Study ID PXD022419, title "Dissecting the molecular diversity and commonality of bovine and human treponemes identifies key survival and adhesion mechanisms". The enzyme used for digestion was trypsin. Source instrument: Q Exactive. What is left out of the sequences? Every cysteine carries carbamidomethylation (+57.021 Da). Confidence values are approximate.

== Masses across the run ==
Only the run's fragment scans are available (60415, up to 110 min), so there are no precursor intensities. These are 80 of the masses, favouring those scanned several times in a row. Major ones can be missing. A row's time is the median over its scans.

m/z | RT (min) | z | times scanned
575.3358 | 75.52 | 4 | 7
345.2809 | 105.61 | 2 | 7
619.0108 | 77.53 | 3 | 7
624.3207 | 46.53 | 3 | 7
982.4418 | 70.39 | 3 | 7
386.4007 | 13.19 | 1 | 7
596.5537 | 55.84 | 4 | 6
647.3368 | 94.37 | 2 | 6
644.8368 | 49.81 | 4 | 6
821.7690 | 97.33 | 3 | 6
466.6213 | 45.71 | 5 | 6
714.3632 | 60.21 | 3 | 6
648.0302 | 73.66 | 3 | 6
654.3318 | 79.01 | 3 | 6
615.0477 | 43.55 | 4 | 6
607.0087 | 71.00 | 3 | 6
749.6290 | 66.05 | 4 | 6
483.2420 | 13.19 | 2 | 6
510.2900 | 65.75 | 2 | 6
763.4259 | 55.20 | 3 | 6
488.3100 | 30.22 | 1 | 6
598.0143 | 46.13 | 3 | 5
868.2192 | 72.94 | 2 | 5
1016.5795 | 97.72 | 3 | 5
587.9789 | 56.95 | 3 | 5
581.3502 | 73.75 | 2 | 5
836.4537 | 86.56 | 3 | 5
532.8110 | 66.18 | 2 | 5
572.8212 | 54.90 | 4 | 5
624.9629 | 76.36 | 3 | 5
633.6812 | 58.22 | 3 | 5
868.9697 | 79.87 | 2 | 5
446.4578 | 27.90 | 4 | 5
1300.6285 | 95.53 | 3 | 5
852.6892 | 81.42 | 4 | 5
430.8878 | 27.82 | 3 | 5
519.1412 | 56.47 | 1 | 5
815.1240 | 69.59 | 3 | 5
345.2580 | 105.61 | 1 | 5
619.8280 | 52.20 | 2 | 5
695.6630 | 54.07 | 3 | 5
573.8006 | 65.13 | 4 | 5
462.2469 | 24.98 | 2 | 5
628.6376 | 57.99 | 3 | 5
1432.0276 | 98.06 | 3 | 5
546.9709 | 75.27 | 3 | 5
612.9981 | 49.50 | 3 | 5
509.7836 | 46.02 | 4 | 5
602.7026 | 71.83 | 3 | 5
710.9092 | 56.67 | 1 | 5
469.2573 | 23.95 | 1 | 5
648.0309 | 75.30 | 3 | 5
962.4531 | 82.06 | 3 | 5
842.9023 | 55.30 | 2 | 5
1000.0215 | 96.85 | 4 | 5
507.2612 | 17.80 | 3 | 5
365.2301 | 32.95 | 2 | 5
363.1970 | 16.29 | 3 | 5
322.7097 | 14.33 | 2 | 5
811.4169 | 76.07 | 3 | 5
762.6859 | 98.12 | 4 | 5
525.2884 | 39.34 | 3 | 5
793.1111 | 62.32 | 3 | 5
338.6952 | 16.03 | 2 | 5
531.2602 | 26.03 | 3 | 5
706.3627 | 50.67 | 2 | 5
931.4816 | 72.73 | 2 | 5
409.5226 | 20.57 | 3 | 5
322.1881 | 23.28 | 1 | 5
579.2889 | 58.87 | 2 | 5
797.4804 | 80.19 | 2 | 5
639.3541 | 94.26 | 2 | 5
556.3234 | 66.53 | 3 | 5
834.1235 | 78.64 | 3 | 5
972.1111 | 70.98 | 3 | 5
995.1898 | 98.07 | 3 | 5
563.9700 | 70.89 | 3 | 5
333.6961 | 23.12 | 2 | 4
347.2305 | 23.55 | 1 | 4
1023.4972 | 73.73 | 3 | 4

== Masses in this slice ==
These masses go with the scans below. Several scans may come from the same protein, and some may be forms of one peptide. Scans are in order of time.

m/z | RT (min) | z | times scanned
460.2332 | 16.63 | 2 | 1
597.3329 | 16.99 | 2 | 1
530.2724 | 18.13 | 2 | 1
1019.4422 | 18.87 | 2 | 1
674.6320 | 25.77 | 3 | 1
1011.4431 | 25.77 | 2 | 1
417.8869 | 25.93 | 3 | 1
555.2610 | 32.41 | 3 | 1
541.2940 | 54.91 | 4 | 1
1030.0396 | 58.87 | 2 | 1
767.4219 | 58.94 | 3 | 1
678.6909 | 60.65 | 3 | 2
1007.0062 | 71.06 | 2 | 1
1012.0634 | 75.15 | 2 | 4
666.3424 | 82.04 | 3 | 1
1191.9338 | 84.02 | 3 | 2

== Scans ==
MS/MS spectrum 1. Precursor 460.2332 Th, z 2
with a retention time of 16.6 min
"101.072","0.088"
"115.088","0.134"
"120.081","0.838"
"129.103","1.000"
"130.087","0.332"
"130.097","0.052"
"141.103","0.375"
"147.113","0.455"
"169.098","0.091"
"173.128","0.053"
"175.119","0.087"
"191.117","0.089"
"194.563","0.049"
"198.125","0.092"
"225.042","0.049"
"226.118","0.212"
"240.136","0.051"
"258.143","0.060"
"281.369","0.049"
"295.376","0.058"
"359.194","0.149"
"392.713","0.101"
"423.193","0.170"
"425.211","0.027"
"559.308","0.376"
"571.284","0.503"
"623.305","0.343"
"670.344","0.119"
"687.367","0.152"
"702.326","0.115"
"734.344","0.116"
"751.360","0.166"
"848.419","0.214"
Ranked matches: {"APQSIM(ox)EK": "99%"}
Assignments:
"101.072","0.088" immonium Q
"115.088","0.134" n/a
"120.081","0.838" n/a
"129.103","1.000" y1-H2O
"130.087","0.332" y1-NH3
"130.097","0.052" n/a
"141.103","0.375" a2
"147.113","0.455" y1
"169.098","0.091" b2
"173.128","0.053" n/a
"175.119","0.087" n/a
"191.117","0.089" n/a
"194.563","0.049" n/a
"198.125","0.092" n/a
"225.042","0.049" n/a
"226.118","0.212" n/a
"240.136","0.051" n/a
"258.143","0.060" y2-H2O
"281.369","0.049" n/a
"295.376","0.058" n/a
"359.194","0.149" y3-CH4SO
"392.713","0.101" n/a
"423.193","0.170" y3
"425.211","0.027" n/a
"559.308","0.376" y5-CH4SO
"571.284","0.503" n/a
"623.305","0.343" y5
"670.344","0.119" n/a
"687.367","0.152" y6-CH4SO
"702.326","0.115" n/a
"734.344","0.116" y6-NH3
"751.360","0.166" y6
"848.419","0.214" y7

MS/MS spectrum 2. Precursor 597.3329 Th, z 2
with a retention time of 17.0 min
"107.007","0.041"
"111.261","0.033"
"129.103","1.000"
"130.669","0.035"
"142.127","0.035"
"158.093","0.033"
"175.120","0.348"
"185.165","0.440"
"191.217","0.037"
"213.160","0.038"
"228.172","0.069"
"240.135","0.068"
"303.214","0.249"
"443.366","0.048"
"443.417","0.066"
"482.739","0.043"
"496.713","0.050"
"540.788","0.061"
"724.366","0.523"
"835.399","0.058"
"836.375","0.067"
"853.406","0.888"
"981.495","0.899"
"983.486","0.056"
Ranked matches: {"LVKEYEEKR": "99%"}
Assignments:
"107.007","0.041" n/a
"111.261","0.033" n/a
"129.103","1.000" n/a
"130.669","0.035" n/a
"142.127","0.035" n/a
"158.093","0.033" y1-NH3
"175.120","0.348" y1
"185.165","0.440" a2
"191.217","0.037" n/a
"213.160","0.038" b2
"228.172","0.069" int VK
"240.135","0.068" n/a
"303.214","0.249" y2
"443.366","0.048" n/a
"443.417","0.066" n/a
"482.739","0.043" y7-NH3^2
"496.713","0.050" n/a
"540.788","0.061" y8^2
"724.366","0.523" y5
"835.399","0.058" y6-H2O
"836.375","0.067" y6-NH3
"853.406","0.888" y6
"981.495","0.899" y7
"983.486","0.056" n/a

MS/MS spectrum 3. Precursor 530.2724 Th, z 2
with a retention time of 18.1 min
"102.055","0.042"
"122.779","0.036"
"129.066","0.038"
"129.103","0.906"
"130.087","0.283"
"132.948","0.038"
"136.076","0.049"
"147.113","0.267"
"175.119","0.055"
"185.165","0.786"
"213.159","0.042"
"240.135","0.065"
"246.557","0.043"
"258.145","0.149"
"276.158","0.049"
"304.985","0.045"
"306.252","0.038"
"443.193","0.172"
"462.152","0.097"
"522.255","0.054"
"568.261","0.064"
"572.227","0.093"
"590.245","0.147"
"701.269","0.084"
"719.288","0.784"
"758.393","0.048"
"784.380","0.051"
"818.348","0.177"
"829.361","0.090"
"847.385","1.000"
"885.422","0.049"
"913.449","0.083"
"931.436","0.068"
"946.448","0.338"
Compared with scan 2, this peptide measures about 134.12 Da lighter. Shared peaks include scan 2's b2. Moved by the same mass: scan 2's y5 to 590.245 (y4 here), y6 to 719.288 (y5 here), y7 to 847.385 (y6 here).
Ranked matches: {"LVKEYEEK and a sodium ion in place of a proton (+21.982 Da), position not fixed by the fragments": "90%"}
Assignments:
"102.055","0.042" immonium E
"122.779","0.036" n/a
"129.066","0.038" n/a
"129.103","0.906" y1-H2O
"130.087","0.283" y1-NH3
"132.948","0.038" n/a
"136.076","0.049" immonium Y
"147.113","0.267" y1
"175.119","0.055" n/a
"185.165","0.786" a2
"213.159","0.042" b2
"240.135","0.065" n/a
"246.557","0.043" n/a
"258.145","0.149" y2-H2O
"276.158","0.049" y2
"304.985","0.045" n/a
"306.252","0.038" n/a
"443.193","0.172" n/a
"462.152","0.097" n/a
"522.255","0.054" n/a
"568.261","0.064" n/a
"572.227","0.093" y4-H2O
"590.245","0.147" y4
"701.269","0.084" y5-H2O
"719.288","0.784" y5
"758.393","0.048" n/a
"784.380","0.051" b6
"818.348","0.177" n/a
"829.361","0.090" y6-H2O
"847.385","1.000" y6
"885.422","0.049" n/a
"913.449","0.083" n/a
"931.436","0.068" n/a
"946.448","0.338" y7

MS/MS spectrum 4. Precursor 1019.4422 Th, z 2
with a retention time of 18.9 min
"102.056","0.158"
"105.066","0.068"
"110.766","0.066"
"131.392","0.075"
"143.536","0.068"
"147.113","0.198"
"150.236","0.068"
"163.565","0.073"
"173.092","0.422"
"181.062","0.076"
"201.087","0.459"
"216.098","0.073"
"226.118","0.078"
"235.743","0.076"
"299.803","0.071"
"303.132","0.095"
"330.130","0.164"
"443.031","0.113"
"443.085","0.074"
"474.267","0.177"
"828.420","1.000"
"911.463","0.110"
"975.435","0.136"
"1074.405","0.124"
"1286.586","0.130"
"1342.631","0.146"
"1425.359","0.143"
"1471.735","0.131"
Ranked matches: {"AEESSQSTENM(ox)PQENNVK": "90%"}
Assignments:
"102.056","0.158" immonium E
"105.066","0.068" n/a
"110.766","0.066" n/a
"131.392","0.075" n/a
"143.536","0.068" n/a
"147.113","0.198" y1
"150.236","0.068" n/a
"163.565","0.073" n/a
"173.092","0.422" a2
"181.062","0.076" n/a
"201.087","0.459" b2
"216.098","0.073" int SQ
"226.118","0.078" int PQ
"235.743","0.076" n/a
"299.803","0.071" n/a
"303.132","0.095" int SSQ
"330.130","0.164" b3
"443.031","0.113" n/a
"443.085","0.074" n/a
"474.267","0.177" y4
"828.420","1.000" y7
"911.463","0.110" y8-CH4SO
"975.435","0.136" n/a
"1074.405","0.124" n/a
"1286.586","0.130" n/a
"1342.631","0.146" y12-CH4SO
"1425.359","0.143" n/a
"1471.735","0.131" n/a

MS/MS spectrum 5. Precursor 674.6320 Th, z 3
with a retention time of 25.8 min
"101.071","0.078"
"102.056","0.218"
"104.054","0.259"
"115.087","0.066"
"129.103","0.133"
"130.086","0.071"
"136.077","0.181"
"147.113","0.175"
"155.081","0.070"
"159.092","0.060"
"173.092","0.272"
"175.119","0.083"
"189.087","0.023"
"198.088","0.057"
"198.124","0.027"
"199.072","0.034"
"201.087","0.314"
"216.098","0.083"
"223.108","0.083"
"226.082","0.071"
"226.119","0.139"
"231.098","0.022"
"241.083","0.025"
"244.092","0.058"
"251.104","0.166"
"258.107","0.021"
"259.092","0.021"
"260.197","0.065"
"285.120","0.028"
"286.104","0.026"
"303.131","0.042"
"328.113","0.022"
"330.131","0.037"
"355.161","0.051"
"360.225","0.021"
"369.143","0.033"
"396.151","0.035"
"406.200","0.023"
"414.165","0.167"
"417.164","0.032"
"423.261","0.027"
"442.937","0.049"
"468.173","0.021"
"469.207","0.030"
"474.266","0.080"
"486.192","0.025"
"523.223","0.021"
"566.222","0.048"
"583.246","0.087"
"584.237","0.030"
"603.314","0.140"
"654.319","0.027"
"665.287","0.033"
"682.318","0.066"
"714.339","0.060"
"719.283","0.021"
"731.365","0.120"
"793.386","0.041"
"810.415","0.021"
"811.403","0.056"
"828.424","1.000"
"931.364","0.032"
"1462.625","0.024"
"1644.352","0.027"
Compared with scan 4, the neutral mass is about 16.00 Da lighter. Recurring here: that scan's b2, b3, y1, y4 and y7.
Ranked matches: {"AEESSQSTENMPQENNVK": "99%"}
Assignments:
"101.071","0.078" immonium Q
"102.056","0.218" immonium E
"104.054","0.259" immonium M
"115.087","0.066" n/a
"129.103","0.133" y1-H2O
"130.086","0.071" y1-NH3
"136.077","0.181" n/a
"147.113","0.175" y1
"155.081","0.070" n/a
"159.092","0.060" n/a
"173.092","0.272" a2
"175.119","0.083" n/a
"189.087","0.023" int ST
"198.088","0.057" int SQ-H2O
"198.124","0.027" int PQ-CO
"199.072","0.034" n/a
"201.087","0.314" b2
"216.098","0.083" int SQ
"223.108","0.083" n/a
"226.082","0.071" int EN-H2O
"226.119","0.139" int PQ
"231.098","0.022" int TE
"241.083","0.025" int EE-H2O
"244.092","0.058" int EN
"251.104","0.166" n/a
"258.107","0.021" int QE
"259.092","0.021" int EE
"260.197","0.065" n/a
"285.120","0.028" int SSQ-H2O
"286.104","0.026" n/a
"303.131","0.042" int SSQ
"328.113","0.022" n/a
"330.131","0.037" b3
"355.161","0.051" int PQE
"360.225","0.021" y3
"369.143","0.033" n/a
"396.151","0.035" n/a
"406.200","0.023" y7-NH3^2
"414.165","0.167" n/a
"417.164","0.032" b4
"423.261","0.027" n/a
"442.937","0.049" n/a
"468.173","0.021" n/a
"469.207","0.030" int PQEN
"474.266","0.080" y4
"486.192","0.025" n/a
"523.223","0.021" n/a
"566.222","0.048" n/a
"583.246","0.087" int PQENN
"584.237","0.030" n/a
"603.314","0.140" y5
"654.319","0.027" n/a
"665.287","0.033" n/a
"682.318","0.066" int PQENNV
"714.339","0.060" y6-NH3
"719.283","0.021" b7
"731.365","0.120" y6
"793.386","0.041" n/a
"810.415","0.021" y7-H2O
"811.403","0.056" y7-NH3
"828.424","1.000" y7
"931.364","0.032" b9-H2O
"1462.625","0.024" n/a
"1644.352","0.027" n/a

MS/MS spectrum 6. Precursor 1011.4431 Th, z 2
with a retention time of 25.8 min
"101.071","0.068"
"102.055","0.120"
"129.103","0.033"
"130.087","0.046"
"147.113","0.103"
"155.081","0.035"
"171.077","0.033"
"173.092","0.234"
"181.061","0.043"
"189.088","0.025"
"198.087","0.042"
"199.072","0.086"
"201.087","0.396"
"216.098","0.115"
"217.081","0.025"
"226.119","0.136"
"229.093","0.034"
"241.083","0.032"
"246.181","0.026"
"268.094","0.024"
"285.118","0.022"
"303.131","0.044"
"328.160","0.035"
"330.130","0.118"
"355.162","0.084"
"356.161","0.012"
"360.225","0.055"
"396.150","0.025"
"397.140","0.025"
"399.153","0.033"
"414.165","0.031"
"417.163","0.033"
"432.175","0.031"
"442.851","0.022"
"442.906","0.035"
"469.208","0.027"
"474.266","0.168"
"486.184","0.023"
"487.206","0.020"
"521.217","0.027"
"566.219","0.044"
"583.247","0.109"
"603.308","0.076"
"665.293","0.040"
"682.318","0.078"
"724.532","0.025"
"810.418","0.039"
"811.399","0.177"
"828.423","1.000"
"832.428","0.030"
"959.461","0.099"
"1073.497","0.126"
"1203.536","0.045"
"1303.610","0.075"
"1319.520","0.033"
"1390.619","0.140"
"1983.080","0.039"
Same neutral mass as scan 5, at another charge and at about the same time. Recurring here: that scan's b2, b3, b4, y1, y3, y4, y5 and y7.
Ranked matches: {"AEESSQSTENMPQENNVK": "99%"}
Assignments:
"101.071","0.068" immonium Q
"102.055","0.120" immonium E
"129.103","0.033" y1-H2O
"130.087","0.046" y1-NH3
"147.113","0.103" y1
"155.081","0.035" n/a
"171.077","0.033" int ST-H2O
"173.092","0.234" a2
"181.061","0.043" n/a
"189.088","0.025" int ST
"198.087","0.042" int SQ-H2O
"199.072","0.086" int ES-H2O
"201.087","0.396" b2
"216.098","0.115" int SQ
"217.081","0.025" int ES
"226.119","0.136" int PQ
"229.093","0.034" int NN
"241.083","0.032" n/a
"246.181","0.026" y2
"268.094","0.024" n/a
"285.118","0.022" int SSQ-H2O
"303.131","0.044" int SSQ
"328.160","0.035" int NNV
"330.130","0.118" b3
"355.162","0.084" int PQE
"356.161","0.012" n/a
"360.225","0.055" y3
"396.150","0.025" n/a
"397.140","0.025" n/a
"399.153","0.033" b4-H2O
"414.165","0.031" n/a
"417.163","0.033" b4
"432.175","0.031" int ESSQ
"442.851","0.022" n/a
"442.906","0.035" n/a
"469.208","0.027" int PQEN
"474.266","0.168" y4
"486.184","0.023" b5-H2O
"487.206","0.020" n/a
"521.217","0.027" n/a
"566.219","0.044" n/a
"583.247","0.109" int PQENN
"603.308","0.076" y5
"665.293","0.040" n/a
"682.318","0.078" int PQENNV
"724.532","0.025" n/a
"810.418","0.039" y7-H2O
"811.399","0.177" y7-NH3
"828.423","1.000" y7
"832.428","0.030" n/a
"959.461","0.099" y8
"1073.497","0.126" y9
"1203.536","0.045" n/a
"1303.610","0.075" y11
"1319.520","0.033" n/a
"1390.619","0.140" y12
"1983.080","0.039" n/a

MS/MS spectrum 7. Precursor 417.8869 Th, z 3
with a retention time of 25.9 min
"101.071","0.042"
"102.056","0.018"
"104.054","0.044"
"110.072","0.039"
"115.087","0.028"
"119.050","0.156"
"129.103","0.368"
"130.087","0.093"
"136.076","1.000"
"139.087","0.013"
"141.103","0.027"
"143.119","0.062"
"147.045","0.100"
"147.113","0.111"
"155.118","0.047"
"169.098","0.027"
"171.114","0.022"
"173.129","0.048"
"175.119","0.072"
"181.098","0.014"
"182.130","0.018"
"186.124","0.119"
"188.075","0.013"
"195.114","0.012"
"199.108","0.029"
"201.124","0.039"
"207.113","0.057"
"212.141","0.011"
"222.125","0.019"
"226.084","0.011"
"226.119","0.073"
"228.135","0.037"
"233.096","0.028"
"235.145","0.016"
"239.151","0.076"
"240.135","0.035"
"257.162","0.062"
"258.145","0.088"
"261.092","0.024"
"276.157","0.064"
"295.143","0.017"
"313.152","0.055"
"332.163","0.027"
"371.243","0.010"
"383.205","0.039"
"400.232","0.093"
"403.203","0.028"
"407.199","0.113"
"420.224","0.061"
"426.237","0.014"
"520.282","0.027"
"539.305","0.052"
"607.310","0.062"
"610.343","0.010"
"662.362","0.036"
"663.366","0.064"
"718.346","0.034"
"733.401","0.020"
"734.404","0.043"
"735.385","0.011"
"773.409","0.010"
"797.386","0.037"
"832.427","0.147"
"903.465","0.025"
Ranked matches: {"YGKAPQSIMEK": "99%"}
Assignments:
"101.071","0.042" immonium Q
"102.056","0.018" immonium E
"104.054","0.044" immonium M
"110.072","0.039" n/a
"115.087","0.028" n/a
"119.050","0.156" n/a
"129.103","0.368" y1-H2O
"130.087","0.093" y1-NH3
"136.076","1.000" immonium Y
"139.087","0.013" n/a
"141.103","0.027" int AP-CO
"143.119","0.062" n/a
"147.045","0.100" n/a
"147.113","0.111" y1
"155.118","0.047" n/a
"169.098","0.027" int AP
"171.114","0.022" n/a
"173.129","0.048" int SI-CO
"175.119","0.072" n/a
"181.098","0.014" n/a
"182.130","0.018" n/a
"186.124","0.119" int GK
"188.075","0.013" n/a
"195.114","0.012" n/a
"199.108","0.029" n/a
"201.124","0.039" int SI
"207.113","0.057" n/a
"212.141","0.011" n/a
"222.125","0.019" n/a
"226.084","0.011" n/a
"226.119","0.073" int PQ
"228.135","0.037" n/a
"233.096","0.028" int ME-CO
"235.145","0.016" n/a
"239.151","0.076" n/a
"240.135","0.035" n/a
"257.162","0.062" int GKA
"258.145","0.088" y2-H2O
"261.092","0.024" int ME
"276.157","0.064" y2
"295.143","0.017" int PQS-H2O
"313.152","0.055" int PQS
"332.163","0.027" b3-NH3
"371.243","0.010" n/a
"383.205","0.039" n/a
"400.232","0.093" n/a
"403.203","0.028" b4-NH3
"407.199","0.113" y3
"420.224","0.061" b4
"426.237","0.014" int PQSI
"520.282","0.027" y4
"539.305","0.052" n/a
"607.310","0.062" y5
"610.343","0.010" n/a
"662.362","0.036" n/a
"663.366","0.064" n/a
"718.346","0.034" y6-NH3
"733.401","0.020" n/a
"734.404","0.043" n/a
"735.385","0.011" n/a
"773.409","0.010" n/a
"797.386","0.037" n/a
"832.427","0.147" y7
"903.465","0.025" y8

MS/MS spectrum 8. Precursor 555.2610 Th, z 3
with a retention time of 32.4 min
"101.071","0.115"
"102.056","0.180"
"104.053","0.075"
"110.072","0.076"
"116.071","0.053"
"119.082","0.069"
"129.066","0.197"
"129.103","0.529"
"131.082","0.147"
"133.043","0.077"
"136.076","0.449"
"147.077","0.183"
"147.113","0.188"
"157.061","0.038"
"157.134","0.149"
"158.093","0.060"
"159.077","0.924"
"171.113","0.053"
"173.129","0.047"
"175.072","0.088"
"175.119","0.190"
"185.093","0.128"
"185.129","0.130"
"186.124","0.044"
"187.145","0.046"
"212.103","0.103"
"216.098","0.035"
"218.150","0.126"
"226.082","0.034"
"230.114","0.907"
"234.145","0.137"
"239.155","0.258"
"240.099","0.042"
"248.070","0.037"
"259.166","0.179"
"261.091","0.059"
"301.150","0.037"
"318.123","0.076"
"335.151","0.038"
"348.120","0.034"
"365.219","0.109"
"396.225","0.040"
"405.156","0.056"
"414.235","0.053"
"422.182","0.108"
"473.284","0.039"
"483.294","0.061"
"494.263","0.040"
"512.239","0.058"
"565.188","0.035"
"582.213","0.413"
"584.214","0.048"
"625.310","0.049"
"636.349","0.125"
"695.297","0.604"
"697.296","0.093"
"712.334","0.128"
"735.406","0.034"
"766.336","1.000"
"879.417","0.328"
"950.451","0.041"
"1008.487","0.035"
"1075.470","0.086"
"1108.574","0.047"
Ranked matches: {"SSTQGKAEYSMEFAK": "99%"}
Assignments:
"101.071","0.115" immonium Q
"102.056","0.180" immonium E
"104.053","0.075" immonium M
"110.072","0.076" n/a
"116.071","0.053" n/a
"119.082","0.069" n/a
"129.066","0.197" n/a
"129.103","0.529" y1-H2O
"131.082","0.147" n/a
"133.043","0.077" n/a
"136.076","0.449" immonium Y
"147.077","0.183" a2
"147.113","0.188" y1
"157.061","0.038" b2-H2O
"157.134","0.149" n/a
"158.093","0.060" n/a
"159.077","0.924" n/a
"171.113","0.053" n/a
"173.129","0.047" n/a
"175.072","0.088" b2
"175.119","0.190" n/a
"185.093","0.128" n/a
"185.129","0.130" n/a
"186.124","0.044" n/a
"187.145","0.046" n/a
"212.103","0.103" n/a
"216.098","0.035" n/a
"218.150","0.126" y2
"226.082","0.034" n/a
"230.114","0.907" n/a
"234.145","0.137" n/a
"239.155","0.258" n/a
"240.099","0.042" n/a
"248.070","0.037" n/a
"259.166","0.179" n/a
"261.091","0.059" n/a
"301.150","0.037" n/a
"318.123","0.076" n/a
"335.151","0.038" n/a
"348.120","0.034" int SME
"365.219","0.109" y3
"396.225","0.040" n/a
"405.156","0.056" n/a
"414.235","0.053" n/a
"422.182","0.108" n/a
"473.284","0.039" n/a
"483.294","0.061" n/a
"494.263","0.040" y4
"512.239","0.058" n/a
"565.188","0.035" n/a
"582.213","0.413" n/a
"584.214","0.048" n/a
"625.310","0.049" n/a
"636.349","0.125" n/a
"695.297","0.604" n/a
"697.296","0.093" n/a
"712.334","0.128" y6
"735.406","0.034" n/a
"766.336","1.000" n/a
"879.417","0.328" n/a
"950.451","0.041" n/a
"1008.487","0.035" n/a
"1075.470","0.086" y9
"1108.574","0.047" n/a
Further peaks fit a co-eluting peptide: TGALALCSCR (2+, m/z 554.77): b2 159.077, y1 175.119, b3 230.114, y2 335.151, b5 414.235, y3 422.182, y4 582.213, y5 695.297, y6 766.336, y7 879.417, y8 950.451

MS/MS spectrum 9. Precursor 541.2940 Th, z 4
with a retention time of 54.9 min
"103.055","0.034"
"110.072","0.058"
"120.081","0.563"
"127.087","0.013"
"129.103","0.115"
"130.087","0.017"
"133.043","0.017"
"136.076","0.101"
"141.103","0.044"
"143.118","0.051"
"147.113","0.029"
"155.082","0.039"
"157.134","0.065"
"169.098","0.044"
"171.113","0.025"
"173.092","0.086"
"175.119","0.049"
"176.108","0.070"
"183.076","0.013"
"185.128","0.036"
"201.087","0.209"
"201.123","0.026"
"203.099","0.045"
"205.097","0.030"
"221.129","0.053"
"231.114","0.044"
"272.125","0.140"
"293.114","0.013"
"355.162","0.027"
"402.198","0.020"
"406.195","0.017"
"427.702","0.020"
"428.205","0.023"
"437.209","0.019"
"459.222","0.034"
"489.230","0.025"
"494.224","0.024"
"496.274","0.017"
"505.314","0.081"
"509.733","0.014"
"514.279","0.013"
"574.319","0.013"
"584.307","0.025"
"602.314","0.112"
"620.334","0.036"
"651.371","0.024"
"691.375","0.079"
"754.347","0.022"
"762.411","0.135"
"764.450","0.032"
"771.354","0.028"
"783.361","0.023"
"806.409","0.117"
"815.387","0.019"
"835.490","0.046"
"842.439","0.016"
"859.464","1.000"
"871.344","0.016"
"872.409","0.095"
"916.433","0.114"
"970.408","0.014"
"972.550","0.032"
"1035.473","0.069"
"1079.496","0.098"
Ranked matches: {"KASDSLFGLAEALPAADKTTR": "99%"}
Assignments:
"103.055","0.034" n/a
"110.072","0.058" n/a
"120.081","0.563" immonium F
"127.087","0.013" n/a
"129.103","0.115" n/a
"130.087","0.017" n/a
"133.043","0.017" n/a
"136.076","0.101" n/a
"141.103","0.044" int PA-CO
"143.118","0.051" int GL-CO
"147.113","0.029" n/a
"155.082","0.039" n/a
"157.134","0.065" int LA-CO
"169.098","0.044" int PA
"171.113","0.025" int GL
"173.092","0.086" int AE-CO
"175.119","0.049" y1
"176.108","0.070" n/a
"183.076","0.013" int AE-H2O
"185.128","0.036" int LA
"201.087","0.209" int AE
"201.123","0.026" int SL
"203.099","0.045" n/a
"205.097","0.030" int FG
"221.129","0.053" n/a
"231.114","0.044" n/a
"272.125","0.140" int AEA
"293.114","0.013" n/a
"355.162","0.027" int PAAD
"402.198","0.020" b4
"406.195","0.017" n/a
"427.702","0.020" n/a
"428.205","0.023" n/a
"437.209","0.019" n/a
"459.222","0.034" n/a
"489.230","0.025" b5
"494.224","0.024" n/a
"496.274","0.017" n/a
"505.314","0.081" y4
"509.733","0.014" n/a
"514.279","0.013" n/a
"574.319","0.013" a6
"584.307","0.025" b6-H2O
"602.314","0.112" b6
"620.334","0.036" y5
"651.371","0.024" n/a
"691.375","0.079" y6
"754.347","0.022" n/a
"762.411","0.135" y7
"764.450","0.032" n/a
"771.354","0.028" n/a
"783.361","0.023" n/a
"806.409","0.117" b8
"815.387","0.019" n/a
"835.490","0.046" n/a
"842.439","0.016" y8-NH3
"859.464","1.000" y8
"871.344","0.016" n/a
"872.409","0.095" n/a
"916.433","0.114" n/a
"970.408","0.014" n/a
"972.550","0.032" y9
"1035.473","0.069" n/a
"1079.496","0.098" n/a

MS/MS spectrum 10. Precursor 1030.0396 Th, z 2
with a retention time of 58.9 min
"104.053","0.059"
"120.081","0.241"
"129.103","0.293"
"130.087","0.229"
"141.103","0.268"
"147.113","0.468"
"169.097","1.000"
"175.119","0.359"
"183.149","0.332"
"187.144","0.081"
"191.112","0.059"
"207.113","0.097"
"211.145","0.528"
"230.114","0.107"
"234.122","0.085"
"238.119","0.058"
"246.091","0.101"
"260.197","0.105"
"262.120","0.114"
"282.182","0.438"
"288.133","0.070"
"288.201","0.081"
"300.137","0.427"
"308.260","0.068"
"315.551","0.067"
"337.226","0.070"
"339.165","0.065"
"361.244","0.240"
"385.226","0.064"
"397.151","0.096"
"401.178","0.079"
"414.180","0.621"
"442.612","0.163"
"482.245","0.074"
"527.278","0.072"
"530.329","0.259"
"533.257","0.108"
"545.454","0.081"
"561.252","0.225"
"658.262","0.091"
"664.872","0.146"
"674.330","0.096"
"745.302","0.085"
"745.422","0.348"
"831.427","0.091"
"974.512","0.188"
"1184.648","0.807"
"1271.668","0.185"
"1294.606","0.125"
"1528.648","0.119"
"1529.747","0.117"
Ranked matches: {"IPAMNFNSPLTQGNNVTIK": "99%"}
Assignments:
"104.053","0.059" immonium M
"120.081","0.241" immonium F
"129.103","0.293" y1-H2O
"130.087","0.229" y1-NH3
"141.103","0.268" n/a
"147.113","0.468" y1
"169.097","1.000" n/a
"175.119","0.359" n/a
"183.149","0.332" a2
"187.144","0.081" n/a
"191.112","0.059" n/a
"207.113","0.097" n/a
"211.145","0.528" b2
"230.114","0.107" n/a
"234.122","0.085" n/a
"238.119","0.058" n/a
"246.091","0.101" n/a
"260.197","0.105" y2
"262.120","0.114" n/a
"282.182","0.438" b3
"288.133","0.070" n/a
"288.201","0.081" n/a
"300.137","0.427" int PAM
"308.260","0.068" n/a
"315.551","0.067" n/a
"337.226","0.070" n/a
"339.165","0.065" n/a
"361.244","0.240" y3
"385.226","0.064" n/a
"397.151","0.096" n/a
"401.178","0.079" int TQGN
"414.180","0.621" int PAMN
"442.612","0.163" n/a
"482.245","0.074" n/a
"527.278","0.072" n/a
"530.329","0.259" n/a
"533.257","0.108" n/a
"545.454","0.081" n/a
"561.252","0.225" int PAMNF
"658.262","0.091" n/a
"664.872","0.146" n/a
"674.330","0.096" b6
"745.302","0.085" n/a
"745.422","0.348" y7
"831.427","0.091" n/a
"974.512","0.188" y9
"1184.648","0.807" y11
"1271.668","0.185" n/a
"1294.606","0.125" n/a
"1528.648","0.119" n/a
"1529.747","0.117" n/a

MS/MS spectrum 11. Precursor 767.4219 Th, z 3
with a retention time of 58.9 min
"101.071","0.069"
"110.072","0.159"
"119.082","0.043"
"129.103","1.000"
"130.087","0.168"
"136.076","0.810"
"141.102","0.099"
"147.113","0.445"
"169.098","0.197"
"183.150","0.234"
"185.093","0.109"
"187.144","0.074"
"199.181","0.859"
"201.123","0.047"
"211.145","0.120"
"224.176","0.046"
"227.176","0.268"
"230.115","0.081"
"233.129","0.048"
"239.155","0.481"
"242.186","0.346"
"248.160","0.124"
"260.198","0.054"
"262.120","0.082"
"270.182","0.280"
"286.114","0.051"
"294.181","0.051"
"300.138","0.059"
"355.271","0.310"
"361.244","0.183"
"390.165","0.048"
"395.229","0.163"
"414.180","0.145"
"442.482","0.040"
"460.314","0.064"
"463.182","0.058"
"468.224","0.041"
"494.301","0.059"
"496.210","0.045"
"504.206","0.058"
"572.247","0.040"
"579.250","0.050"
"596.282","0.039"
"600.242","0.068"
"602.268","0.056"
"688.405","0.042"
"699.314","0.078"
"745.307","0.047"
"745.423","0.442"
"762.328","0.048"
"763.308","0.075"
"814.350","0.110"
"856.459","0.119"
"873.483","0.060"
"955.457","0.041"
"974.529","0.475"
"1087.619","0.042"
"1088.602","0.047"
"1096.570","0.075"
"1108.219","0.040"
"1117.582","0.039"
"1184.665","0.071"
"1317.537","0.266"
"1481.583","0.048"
Relative to scan 10, this peptide measures about 241.18 Da heavier. The peaks in common include scan 10's y1, y2, y3, y7, y9 and y11.
Ranked matches: {"IKIPAMNFNSPLTQGNNVTIK": "99%"}
Assignments:
"101.071","0.069" immonium Q
"110.072","0.159" n/a
"119.082","0.043" n/a
"129.103","1.000" y1-H2O
"130.087","0.168" y1-NH3
"136.076","0.810" n/a
"141.102","0.099" n/a
"147.113","0.445" y1
"169.098","0.197" n/a
"183.150","0.234" n/a
"185.093","0.109" n/a
"187.144","0.074" n/a
"199.181","0.859" n/a
"201.123","0.047" n/a
"211.145","0.120" n/a
"224.176","0.046" b2-H2O
"227.176","0.268" n/a
"230.115","0.081" n/a
"233.129","0.048" n/a
"239.155","0.481" n/a
"242.186","0.346" b2
"248.160","0.124" n/a
"260.198","0.054" y2
"262.120","0.082" n/a
"270.182","0.280" n/a
"286.114","0.051" int GNN
"294.181","0.051" n/a
"300.138","0.059" int PAM
"355.271","0.310" b3
"361.244","0.183" y3
"390.165","0.048" n/a
"395.229","0.163" n/a
"414.180","0.145" int PAMN
"442.482","0.040" n/a
"460.314","0.064" y4
"463.182","0.058" n/a
"468.224","0.041" n/a
"494.301","0.059" n/a
"496.210","0.045" n/a
"504.206","0.058" n/a
"572.247","0.040" n/a
"579.250","0.050" n/a
"596.282","0.039" n/a
"600.242","0.068" n/a
"602.268","0.056" n/a
"688.405","0.042" y6
"699.314","0.078" n/a
"745.307","0.047" n/a
"745.423","0.442" y7
"762.328","0.048" n/a
"763.308","0.075" n/a
"814.350","0.110" n/a
"856.459","0.119" y8-NH3
"873.483","0.060" y8
"955.457","0.041" n/a
"974.529","0.475" y9
"1087.619","0.042" y10
"1088.602","0.047" n/a
"1096.570","0.075" n/a
"1108.219","0.040" n/a
"1117.582","0.039" n/a
"1184.665","0.071" y11
"1317.537","0.266" n/a
"1481.583","0.048" n/a

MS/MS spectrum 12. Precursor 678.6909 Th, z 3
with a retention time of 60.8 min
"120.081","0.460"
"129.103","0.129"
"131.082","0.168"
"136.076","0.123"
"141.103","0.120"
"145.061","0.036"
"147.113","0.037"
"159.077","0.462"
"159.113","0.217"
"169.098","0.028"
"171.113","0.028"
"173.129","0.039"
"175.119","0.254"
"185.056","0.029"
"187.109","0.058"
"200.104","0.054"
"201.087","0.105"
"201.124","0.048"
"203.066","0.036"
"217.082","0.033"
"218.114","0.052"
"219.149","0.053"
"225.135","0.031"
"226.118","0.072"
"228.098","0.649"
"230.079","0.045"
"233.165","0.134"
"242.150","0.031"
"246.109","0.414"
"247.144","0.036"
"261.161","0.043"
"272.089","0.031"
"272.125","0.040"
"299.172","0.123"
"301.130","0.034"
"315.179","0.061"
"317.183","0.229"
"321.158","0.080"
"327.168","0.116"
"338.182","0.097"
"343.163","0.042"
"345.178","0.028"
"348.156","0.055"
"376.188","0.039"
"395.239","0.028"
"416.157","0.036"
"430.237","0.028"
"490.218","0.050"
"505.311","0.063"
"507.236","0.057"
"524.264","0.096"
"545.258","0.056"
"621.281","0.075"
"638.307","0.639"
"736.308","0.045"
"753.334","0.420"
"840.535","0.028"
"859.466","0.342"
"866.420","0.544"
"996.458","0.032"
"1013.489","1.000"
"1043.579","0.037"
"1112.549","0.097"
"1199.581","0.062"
Compared with scan 9, this peptide measures about 128.10 Da lighter. Recurring here: scan 9's y1, y4 and y8.
Ranked matches: {"ASDSLFGLAEALPAADKTTR": "90%"}
Assignments:
"120.081","0.460" immonium F
"129.103","0.129" n/a
"131.082","0.168" a2
"136.076","0.123" n/a
"141.103","0.120" n/a
"145.061","0.036" n/a
"147.113","0.037" n/a
"159.077","0.462" b2
"159.113","0.217" n/a
"169.098","0.028" n/a
"171.113","0.028" n/a
"173.129","0.039" n/a
"175.119","0.254" y1
"185.056","0.029" n/a
"187.109","0.058" n/a
"200.104","0.054" n/a
"201.087","0.105" n/a
"201.124","0.048" n/a
"203.066","0.036" n/a
"217.082","0.033" n/a
"218.114","0.052" n/a
"219.149","0.053" n/a
"225.135","0.031" n/a
"226.118","0.072" n/a
"228.098","0.649" n/a
"230.079","0.045" n/a
"233.165","0.134" n/a
"242.150","0.031" int GLA
"246.109","0.414" a3
"247.144","0.036" n/a
"261.161","0.043" n/a
"272.089","0.031" n/a
"272.125","0.040" int AEA
"299.172","0.123" n/a
"301.130","0.034" n/a
"315.179","0.061" n/a
"317.183","0.229" n/a
"321.158","0.080" n/a
"327.168","0.116" n/a
"338.182","0.097" n/a
"343.163","0.042" n/a
"345.178","0.028" n/a
"348.156","0.055" n/a
"376.188","0.039" n/a
"395.239","0.028" n/a
"416.157","0.036" n/a
"430.237","0.028" y8^2
"490.218","0.050" n/a
"505.311","0.063" y4
"507.236","0.057" n/a
"524.264","0.096" n/a
"545.258","0.056" n/a
"621.281","0.075" n/a
"638.307","0.639" n/a
"736.308","0.045" n/a
"753.334","0.420" n/a
"840.535","0.028" n/a
"859.466","0.342" y8
"866.420","0.544" n/a
"996.458","0.032" n/a
"1013.489","1.000" n/a
"1043.579","0.037" y10
"1112.549","0.097" n/a
"1199.581","0.062" n/a
Further peaks fit a co-eluting peptide: TGSVFLDNWYR (2+, m/z 679.33): y2 338.182, b4 345.178, y3 524.264, y4 638.307, y5 753.334, y6 866.420, y7 1013.489, y8 1112.549, y9 1199.581

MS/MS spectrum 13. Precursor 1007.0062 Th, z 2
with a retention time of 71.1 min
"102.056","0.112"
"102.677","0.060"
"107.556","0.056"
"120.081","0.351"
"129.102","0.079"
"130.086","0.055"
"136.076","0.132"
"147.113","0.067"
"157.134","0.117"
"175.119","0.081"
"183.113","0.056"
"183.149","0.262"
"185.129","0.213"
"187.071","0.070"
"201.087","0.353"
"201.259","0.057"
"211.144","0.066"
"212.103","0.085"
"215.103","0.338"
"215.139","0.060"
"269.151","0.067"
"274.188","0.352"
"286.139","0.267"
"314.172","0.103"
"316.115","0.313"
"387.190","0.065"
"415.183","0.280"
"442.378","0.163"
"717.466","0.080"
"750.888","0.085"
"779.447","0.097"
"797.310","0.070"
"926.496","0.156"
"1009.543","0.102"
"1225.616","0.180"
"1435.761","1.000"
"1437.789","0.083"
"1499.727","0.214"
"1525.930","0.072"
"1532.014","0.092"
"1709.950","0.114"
Ranked matches: {"VDAEVPLSEM(ox)FGFSTVLR": "90%"}
Assignments:
"102.056","0.112" immonium E
"102.677","0.060" n/a
"107.556","0.056" n/a
"120.081","0.351" immonium F
"129.102","0.079" n/a
"130.086","0.055" n/a
"136.076","0.132" n/a
"147.113","0.067" n/a
"157.134","0.117" n/a
"175.119","0.081" y1
"183.113","0.056" n/a
"183.149","0.262" n/a
"185.129","0.213" n/a
"187.071","0.070" n/a
"201.087","0.353" n/a
"201.259","0.057" n/a
"211.144","0.066" n/a
"212.103","0.085" n/a
"215.103","0.338" b2
"215.139","0.060" n/a
"269.151","0.067" n/a
"274.188","0.352" n/a
"286.139","0.267" b3
"314.172","0.103" n/a
"316.115","0.313" int DAE
"387.190","0.065" a4
"415.183","0.280" b4
"442.378","0.163" n/a
"717.466","0.080" n/a
"750.888","0.085" n/a
"779.447","0.097" y7
"797.310","0.070" n/a
"926.496","0.156" y8
"1009.543","0.102" y9-CH4SO
"1225.616","0.180" y11-CH4SO
"1435.761","1.000" y13-CH4SO
"1437.789","0.083" n/a
"1499.727","0.214" n/a
"1525.930","0.072" n/a
"1532.014","0.092" n/a
"1709.950","0.114" n/a

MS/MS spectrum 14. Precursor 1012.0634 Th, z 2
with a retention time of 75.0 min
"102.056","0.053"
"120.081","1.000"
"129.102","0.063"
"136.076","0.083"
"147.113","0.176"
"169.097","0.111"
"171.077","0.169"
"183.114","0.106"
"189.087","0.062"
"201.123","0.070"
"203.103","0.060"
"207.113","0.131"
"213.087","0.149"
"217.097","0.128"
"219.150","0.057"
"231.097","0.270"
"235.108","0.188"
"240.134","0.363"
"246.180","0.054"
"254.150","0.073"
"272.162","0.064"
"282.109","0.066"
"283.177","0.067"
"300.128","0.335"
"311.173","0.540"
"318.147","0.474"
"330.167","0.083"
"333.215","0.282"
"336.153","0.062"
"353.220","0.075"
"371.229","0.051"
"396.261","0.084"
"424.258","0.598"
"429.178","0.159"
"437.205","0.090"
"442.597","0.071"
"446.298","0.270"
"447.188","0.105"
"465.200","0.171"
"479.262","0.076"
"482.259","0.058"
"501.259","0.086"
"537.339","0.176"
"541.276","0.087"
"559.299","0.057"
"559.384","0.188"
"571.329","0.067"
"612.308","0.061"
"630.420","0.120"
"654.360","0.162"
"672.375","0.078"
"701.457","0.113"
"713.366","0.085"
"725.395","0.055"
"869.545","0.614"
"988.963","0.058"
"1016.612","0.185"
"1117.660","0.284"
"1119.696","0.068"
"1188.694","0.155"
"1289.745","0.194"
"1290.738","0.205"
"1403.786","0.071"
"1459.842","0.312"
Ranked matches: {"FSTEVGLTATFPAAALISVK": "99%"}
Assignments:
"102.056","0.053" immonium E
"120.081","1.000" immonium F
"129.102","0.063" y1-H2O
"136.076","0.083" n/a
"147.113","0.176" y1
"169.097","0.111" int PA
"171.077","0.169" int ST-H2O
"183.114","0.106" int IS-H2O
"189.087","0.062" int ST
"201.123","0.070" int IS
"203.103","0.060" int TE-CO
"207.113","0.131" a2
"213.087","0.149" int TE-H2O
"217.097","0.128" b2-H2O
"219.150","0.057" n/a
"231.097","0.270" int TE
"235.108","0.188" b2
"240.134","0.363" int PAA
"246.180","0.054" y2
"254.150","0.073" int GLT-H2O
"272.162","0.064" int GLT
"282.109","0.066" n/a
"283.177","0.067" n/a
"300.128","0.335" n/a
"311.173","0.540" int PAAA
"318.147","0.474" b3-H2O
"330.167","0.083" int TEV
"333.215","0.282" y3
"336.153","0.062" b3
"353.220","0.075" n/a
"371.229","0.051" int VGLT
"396.261","0.084" n/a
"424.258","0.598" int PAAAL
"429.178","0.159" n/a
"437.205","0.090" a4
"442.597","0.071" n/a
"446.298","0.270" y4
"447.188","0.105" b4-H2O
"465.200","0.171" b4
"479.262","0.076" n/a
"482.259","0.058" n/a
"501.259","0.086" n/a
"537.339","0.176" int PAAALI
"541.276","0.087" n/a
"559.299","0.057" n/a
"559.384","0.188" y5
"571.329","0.067" n/a
"612.308","0.061" n/a
"630.420","0.120" y6
"654.360","0.162" n/a
"672.375","0.078" n/a
"701.457","0.113" y7
"713.366","0.085" n/a
"725.395","0.055" n/a
"869.545","0.614" y9
"988.963","0.058" n/a
"1016.612","0.185" y10
"1117.660","0.284" y11
"1119.696","0.068" n/a
"1188.694","0.155" y12
"1289.745","0.194" y13
"1290.738","0.205" y13 M+1
"1403.786","0.071" n/a
"1459.842","0.312" y15

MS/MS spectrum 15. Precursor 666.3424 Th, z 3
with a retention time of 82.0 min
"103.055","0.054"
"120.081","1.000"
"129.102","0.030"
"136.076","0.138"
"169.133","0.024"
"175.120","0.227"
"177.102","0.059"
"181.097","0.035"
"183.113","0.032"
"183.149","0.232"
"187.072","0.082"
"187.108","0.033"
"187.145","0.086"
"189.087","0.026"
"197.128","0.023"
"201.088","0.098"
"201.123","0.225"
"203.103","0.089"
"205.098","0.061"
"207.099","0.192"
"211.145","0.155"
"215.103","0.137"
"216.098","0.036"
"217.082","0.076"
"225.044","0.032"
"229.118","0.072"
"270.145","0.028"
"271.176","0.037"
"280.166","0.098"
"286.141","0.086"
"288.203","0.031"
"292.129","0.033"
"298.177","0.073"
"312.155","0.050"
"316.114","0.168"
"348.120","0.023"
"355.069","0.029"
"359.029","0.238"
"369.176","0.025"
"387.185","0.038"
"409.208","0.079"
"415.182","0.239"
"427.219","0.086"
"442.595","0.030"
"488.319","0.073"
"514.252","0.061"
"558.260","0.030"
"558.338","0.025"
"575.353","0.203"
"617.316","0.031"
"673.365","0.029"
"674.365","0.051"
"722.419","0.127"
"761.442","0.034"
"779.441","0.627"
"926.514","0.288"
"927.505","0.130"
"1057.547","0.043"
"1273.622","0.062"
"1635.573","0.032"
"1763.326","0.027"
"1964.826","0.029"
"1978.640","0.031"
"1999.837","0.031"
Compared with scan 13, this peptide measures about 15.99 Da lighter. Shared peaks include that scan's b2, b3, b4, y1, y7 and y8.
Ranked matches: {"VDAEVPLSEMFGFSTVLR": "99%"}
Assignments:
"103.055","0.054" n/a
"120.081","1.000" immonium F
"129.102","0.030" n/a
"136.076","0.138" n/a
"169.133","0.024" int VP-CO
"175.120","0.227" y1
"177.102","0.059" int FG-CO
"181.097","0.035" n/a
"183.113","0.032" int LS-H2O
"183.149","0.232" int PL-CO
"187.072","0.082" int DA
"187.108","0.033" a2
"187.145","0.086" n/a
"189.087","0.026" int ST
"197.128","0.023" int VP
"201.088","0.098" int AE
"201.123","0.225" int LS
"203.103","0.089" n/a
"205.098","0.061" int FG
"207.099","0.192" n/a
"211.145","0.155" int PL
"215.103","0.137" b2
"216.098","0.036" n/a
"217.082","0.076" int SE
"225.044","0.032" n/a
"229.118","0.072" int EV
"270.145","0.028" n/a
"271.176","0.037" y2-NH3
"280.166","0.098" int PLS-H2O
"286.141","0.086" b3
"288.203","0.031" y2
"292.129","0.033" int GFS
"298.177","0.073" int PLS
"312.155","0.050" n/a
"316.114","0.168" int DAE
"348.120","0.023" int SEM
"355.069","0.029" n/a
"359.029","0.238" n/a
"369.176","0.025" n/a
"387.185","0.038" n/a
"409.208","0.079" n/a
"415.182","0.239" b4
"427.219","0.086" int PLSE
"442.595","0.030" n/a
"488.319","0.073" y4
"514.252","0.061" b5
"558.260","0.030" int PLSEM
"558.338","0.025" n/a
"575.353","0.203" y5
"617.316","0.031" n/a
"673.365","0.029" n/a
"674.365","0.051" n/a
"722.419","0.127" y6
"761.442","0.034" n/a
"779.441","0.627" y7
"926.514","0.288" y8
"927.505","0.130" n/a
"1057.547","0.043" y9
"1273.622","0.062" y11
"1635.573","0.032" n/a
"1763.326","0.027" n/a
"1964.826","0.029" n/a
"1978.640","0.031" n/a
"1999.837","0.031" n/a

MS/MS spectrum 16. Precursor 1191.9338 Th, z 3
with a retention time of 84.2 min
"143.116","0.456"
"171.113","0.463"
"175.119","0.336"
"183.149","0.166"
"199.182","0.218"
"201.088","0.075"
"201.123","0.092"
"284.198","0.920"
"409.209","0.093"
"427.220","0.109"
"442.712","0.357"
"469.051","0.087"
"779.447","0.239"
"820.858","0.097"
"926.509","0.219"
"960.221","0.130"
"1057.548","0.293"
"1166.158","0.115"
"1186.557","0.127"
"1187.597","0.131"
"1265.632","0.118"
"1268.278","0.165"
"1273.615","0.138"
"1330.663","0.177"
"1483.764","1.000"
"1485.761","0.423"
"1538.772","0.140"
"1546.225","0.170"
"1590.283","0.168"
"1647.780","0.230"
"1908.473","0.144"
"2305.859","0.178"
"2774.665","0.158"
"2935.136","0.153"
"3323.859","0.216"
Against scan 15, the neutral mass is about 1576.77 Da heavier. Recurring here: scan 15's y1, y7, y8, y9 and y11.
Ranked matches: {"GIIISSTEDEQFTRVDAEVPLSEMFGFSTVLR": "90%"}
Assignments:
"143.116","0.456" a2
"171.113","0.463" b2
"175.119","0.336" y1
"183.149","0.166" n/a
"199.182","0.218" n/a
"201.088","0.075" int AE
"201.123","0.092" int IS
"284.198","0.920" b3
"409.209","0.093" n/a
"427.220","0.109" int PLSE
"442.712","0.357" n/a
"469.051","0.087" n/a
"779.447","0.239" y7
"820.858","0.097" n/a
"926.509","0.219" y8
"960.221","0.130" n/a
"1057.548","0.293" y9
"1166.158","0.115" n/a
"1186.557","0.127" n/a
"1187.597","0.131" n/a
"1265.632","0.118" n/a
"1268.278","0.165" n/a
"1273.615","0.138" y11
"1330.663","0.177" n/a
"1483.764","1.000" y13
"1485.761","0.423" n/a
"1538.772","0.140" n/a
"1546.225","0.170" n/a
"1590.283","0.168" n/a
"1647.780","0.230" n/a
"1908.473","0.144" n/a
"2305.859","0.178" n/a
"2774.665","0.158" n/a
"2935.136","0.153" n/a
"3323.859","0.216" n/a

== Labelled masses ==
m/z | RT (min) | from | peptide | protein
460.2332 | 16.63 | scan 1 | APQSIM(ox)EK | fusA
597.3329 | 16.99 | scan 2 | LVKEYEEKR | fusA
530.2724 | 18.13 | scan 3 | LVKEYEEK plus a sodium ion in place of a proton (+21.982 Da), site not determined | fusA
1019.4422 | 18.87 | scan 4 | AEESSQSTENM(ox)PQENNVK | Uncharacterized protein (A0A0B7GWS4)
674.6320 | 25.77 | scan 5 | AEESSQSTENMPQENNVK | Uncharacterized protein (A0A0B7GWS4)
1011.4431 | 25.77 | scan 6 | AEESSQSTENMPQENNVK | Uncharacterized protein (A0A0B7GWS4)
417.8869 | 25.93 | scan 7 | YGKAPQSIMEK | fusA
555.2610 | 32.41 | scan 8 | SSTQGKAEYSMEFAK | fusA
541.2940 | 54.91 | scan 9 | KASDSLFGLAEALPAADKTTR | Uncharacterized protein (A0A0B7GWS4)
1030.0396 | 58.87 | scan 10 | IPAMNFNSPLTQGNNVTIK | Uncharacterized protein (A0A0B7GWS4)
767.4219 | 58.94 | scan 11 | IKIPAMNFNSPLTQGNNVTIK | Uncharacterized protein (A0A0B7GWS4)
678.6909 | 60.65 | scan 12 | ASDSLFGLAEALPAADKTTR | Uncharacterized protein (A0A0B7GWS4)
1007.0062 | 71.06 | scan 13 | VDAEVPLSEM(ox)FGFSTVLR | fusA
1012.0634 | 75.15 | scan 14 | FSTEVGLTATFPAAALISVK | Uncharacterized protein (A0A0B7GWS4)
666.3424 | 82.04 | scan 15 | VDAEVPLSEMFGFSTVLR | fusA
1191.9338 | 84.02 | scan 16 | GIIISSTEDEQFTRVDAEVPLSEMFGFSTVLR | fusA

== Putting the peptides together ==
- Scans 1, 2, 3, 7, 8, 13, 15 and 16: 7 peptides of Elongation factor G (fusA, A0A0B7GY56, Treponema phagedenis). These scans cover residues 624-690 of its 695 residues.
- Scans 4, 5, 6, 9, 10, 11, 12 and 14: 6 peptides of Uncharacterized protein (FUT82_14265, A0A0B7GWS4, Treponema phagedenis). These scans cover residues 20-57, 60-80 and 122-142 of its 319 residues.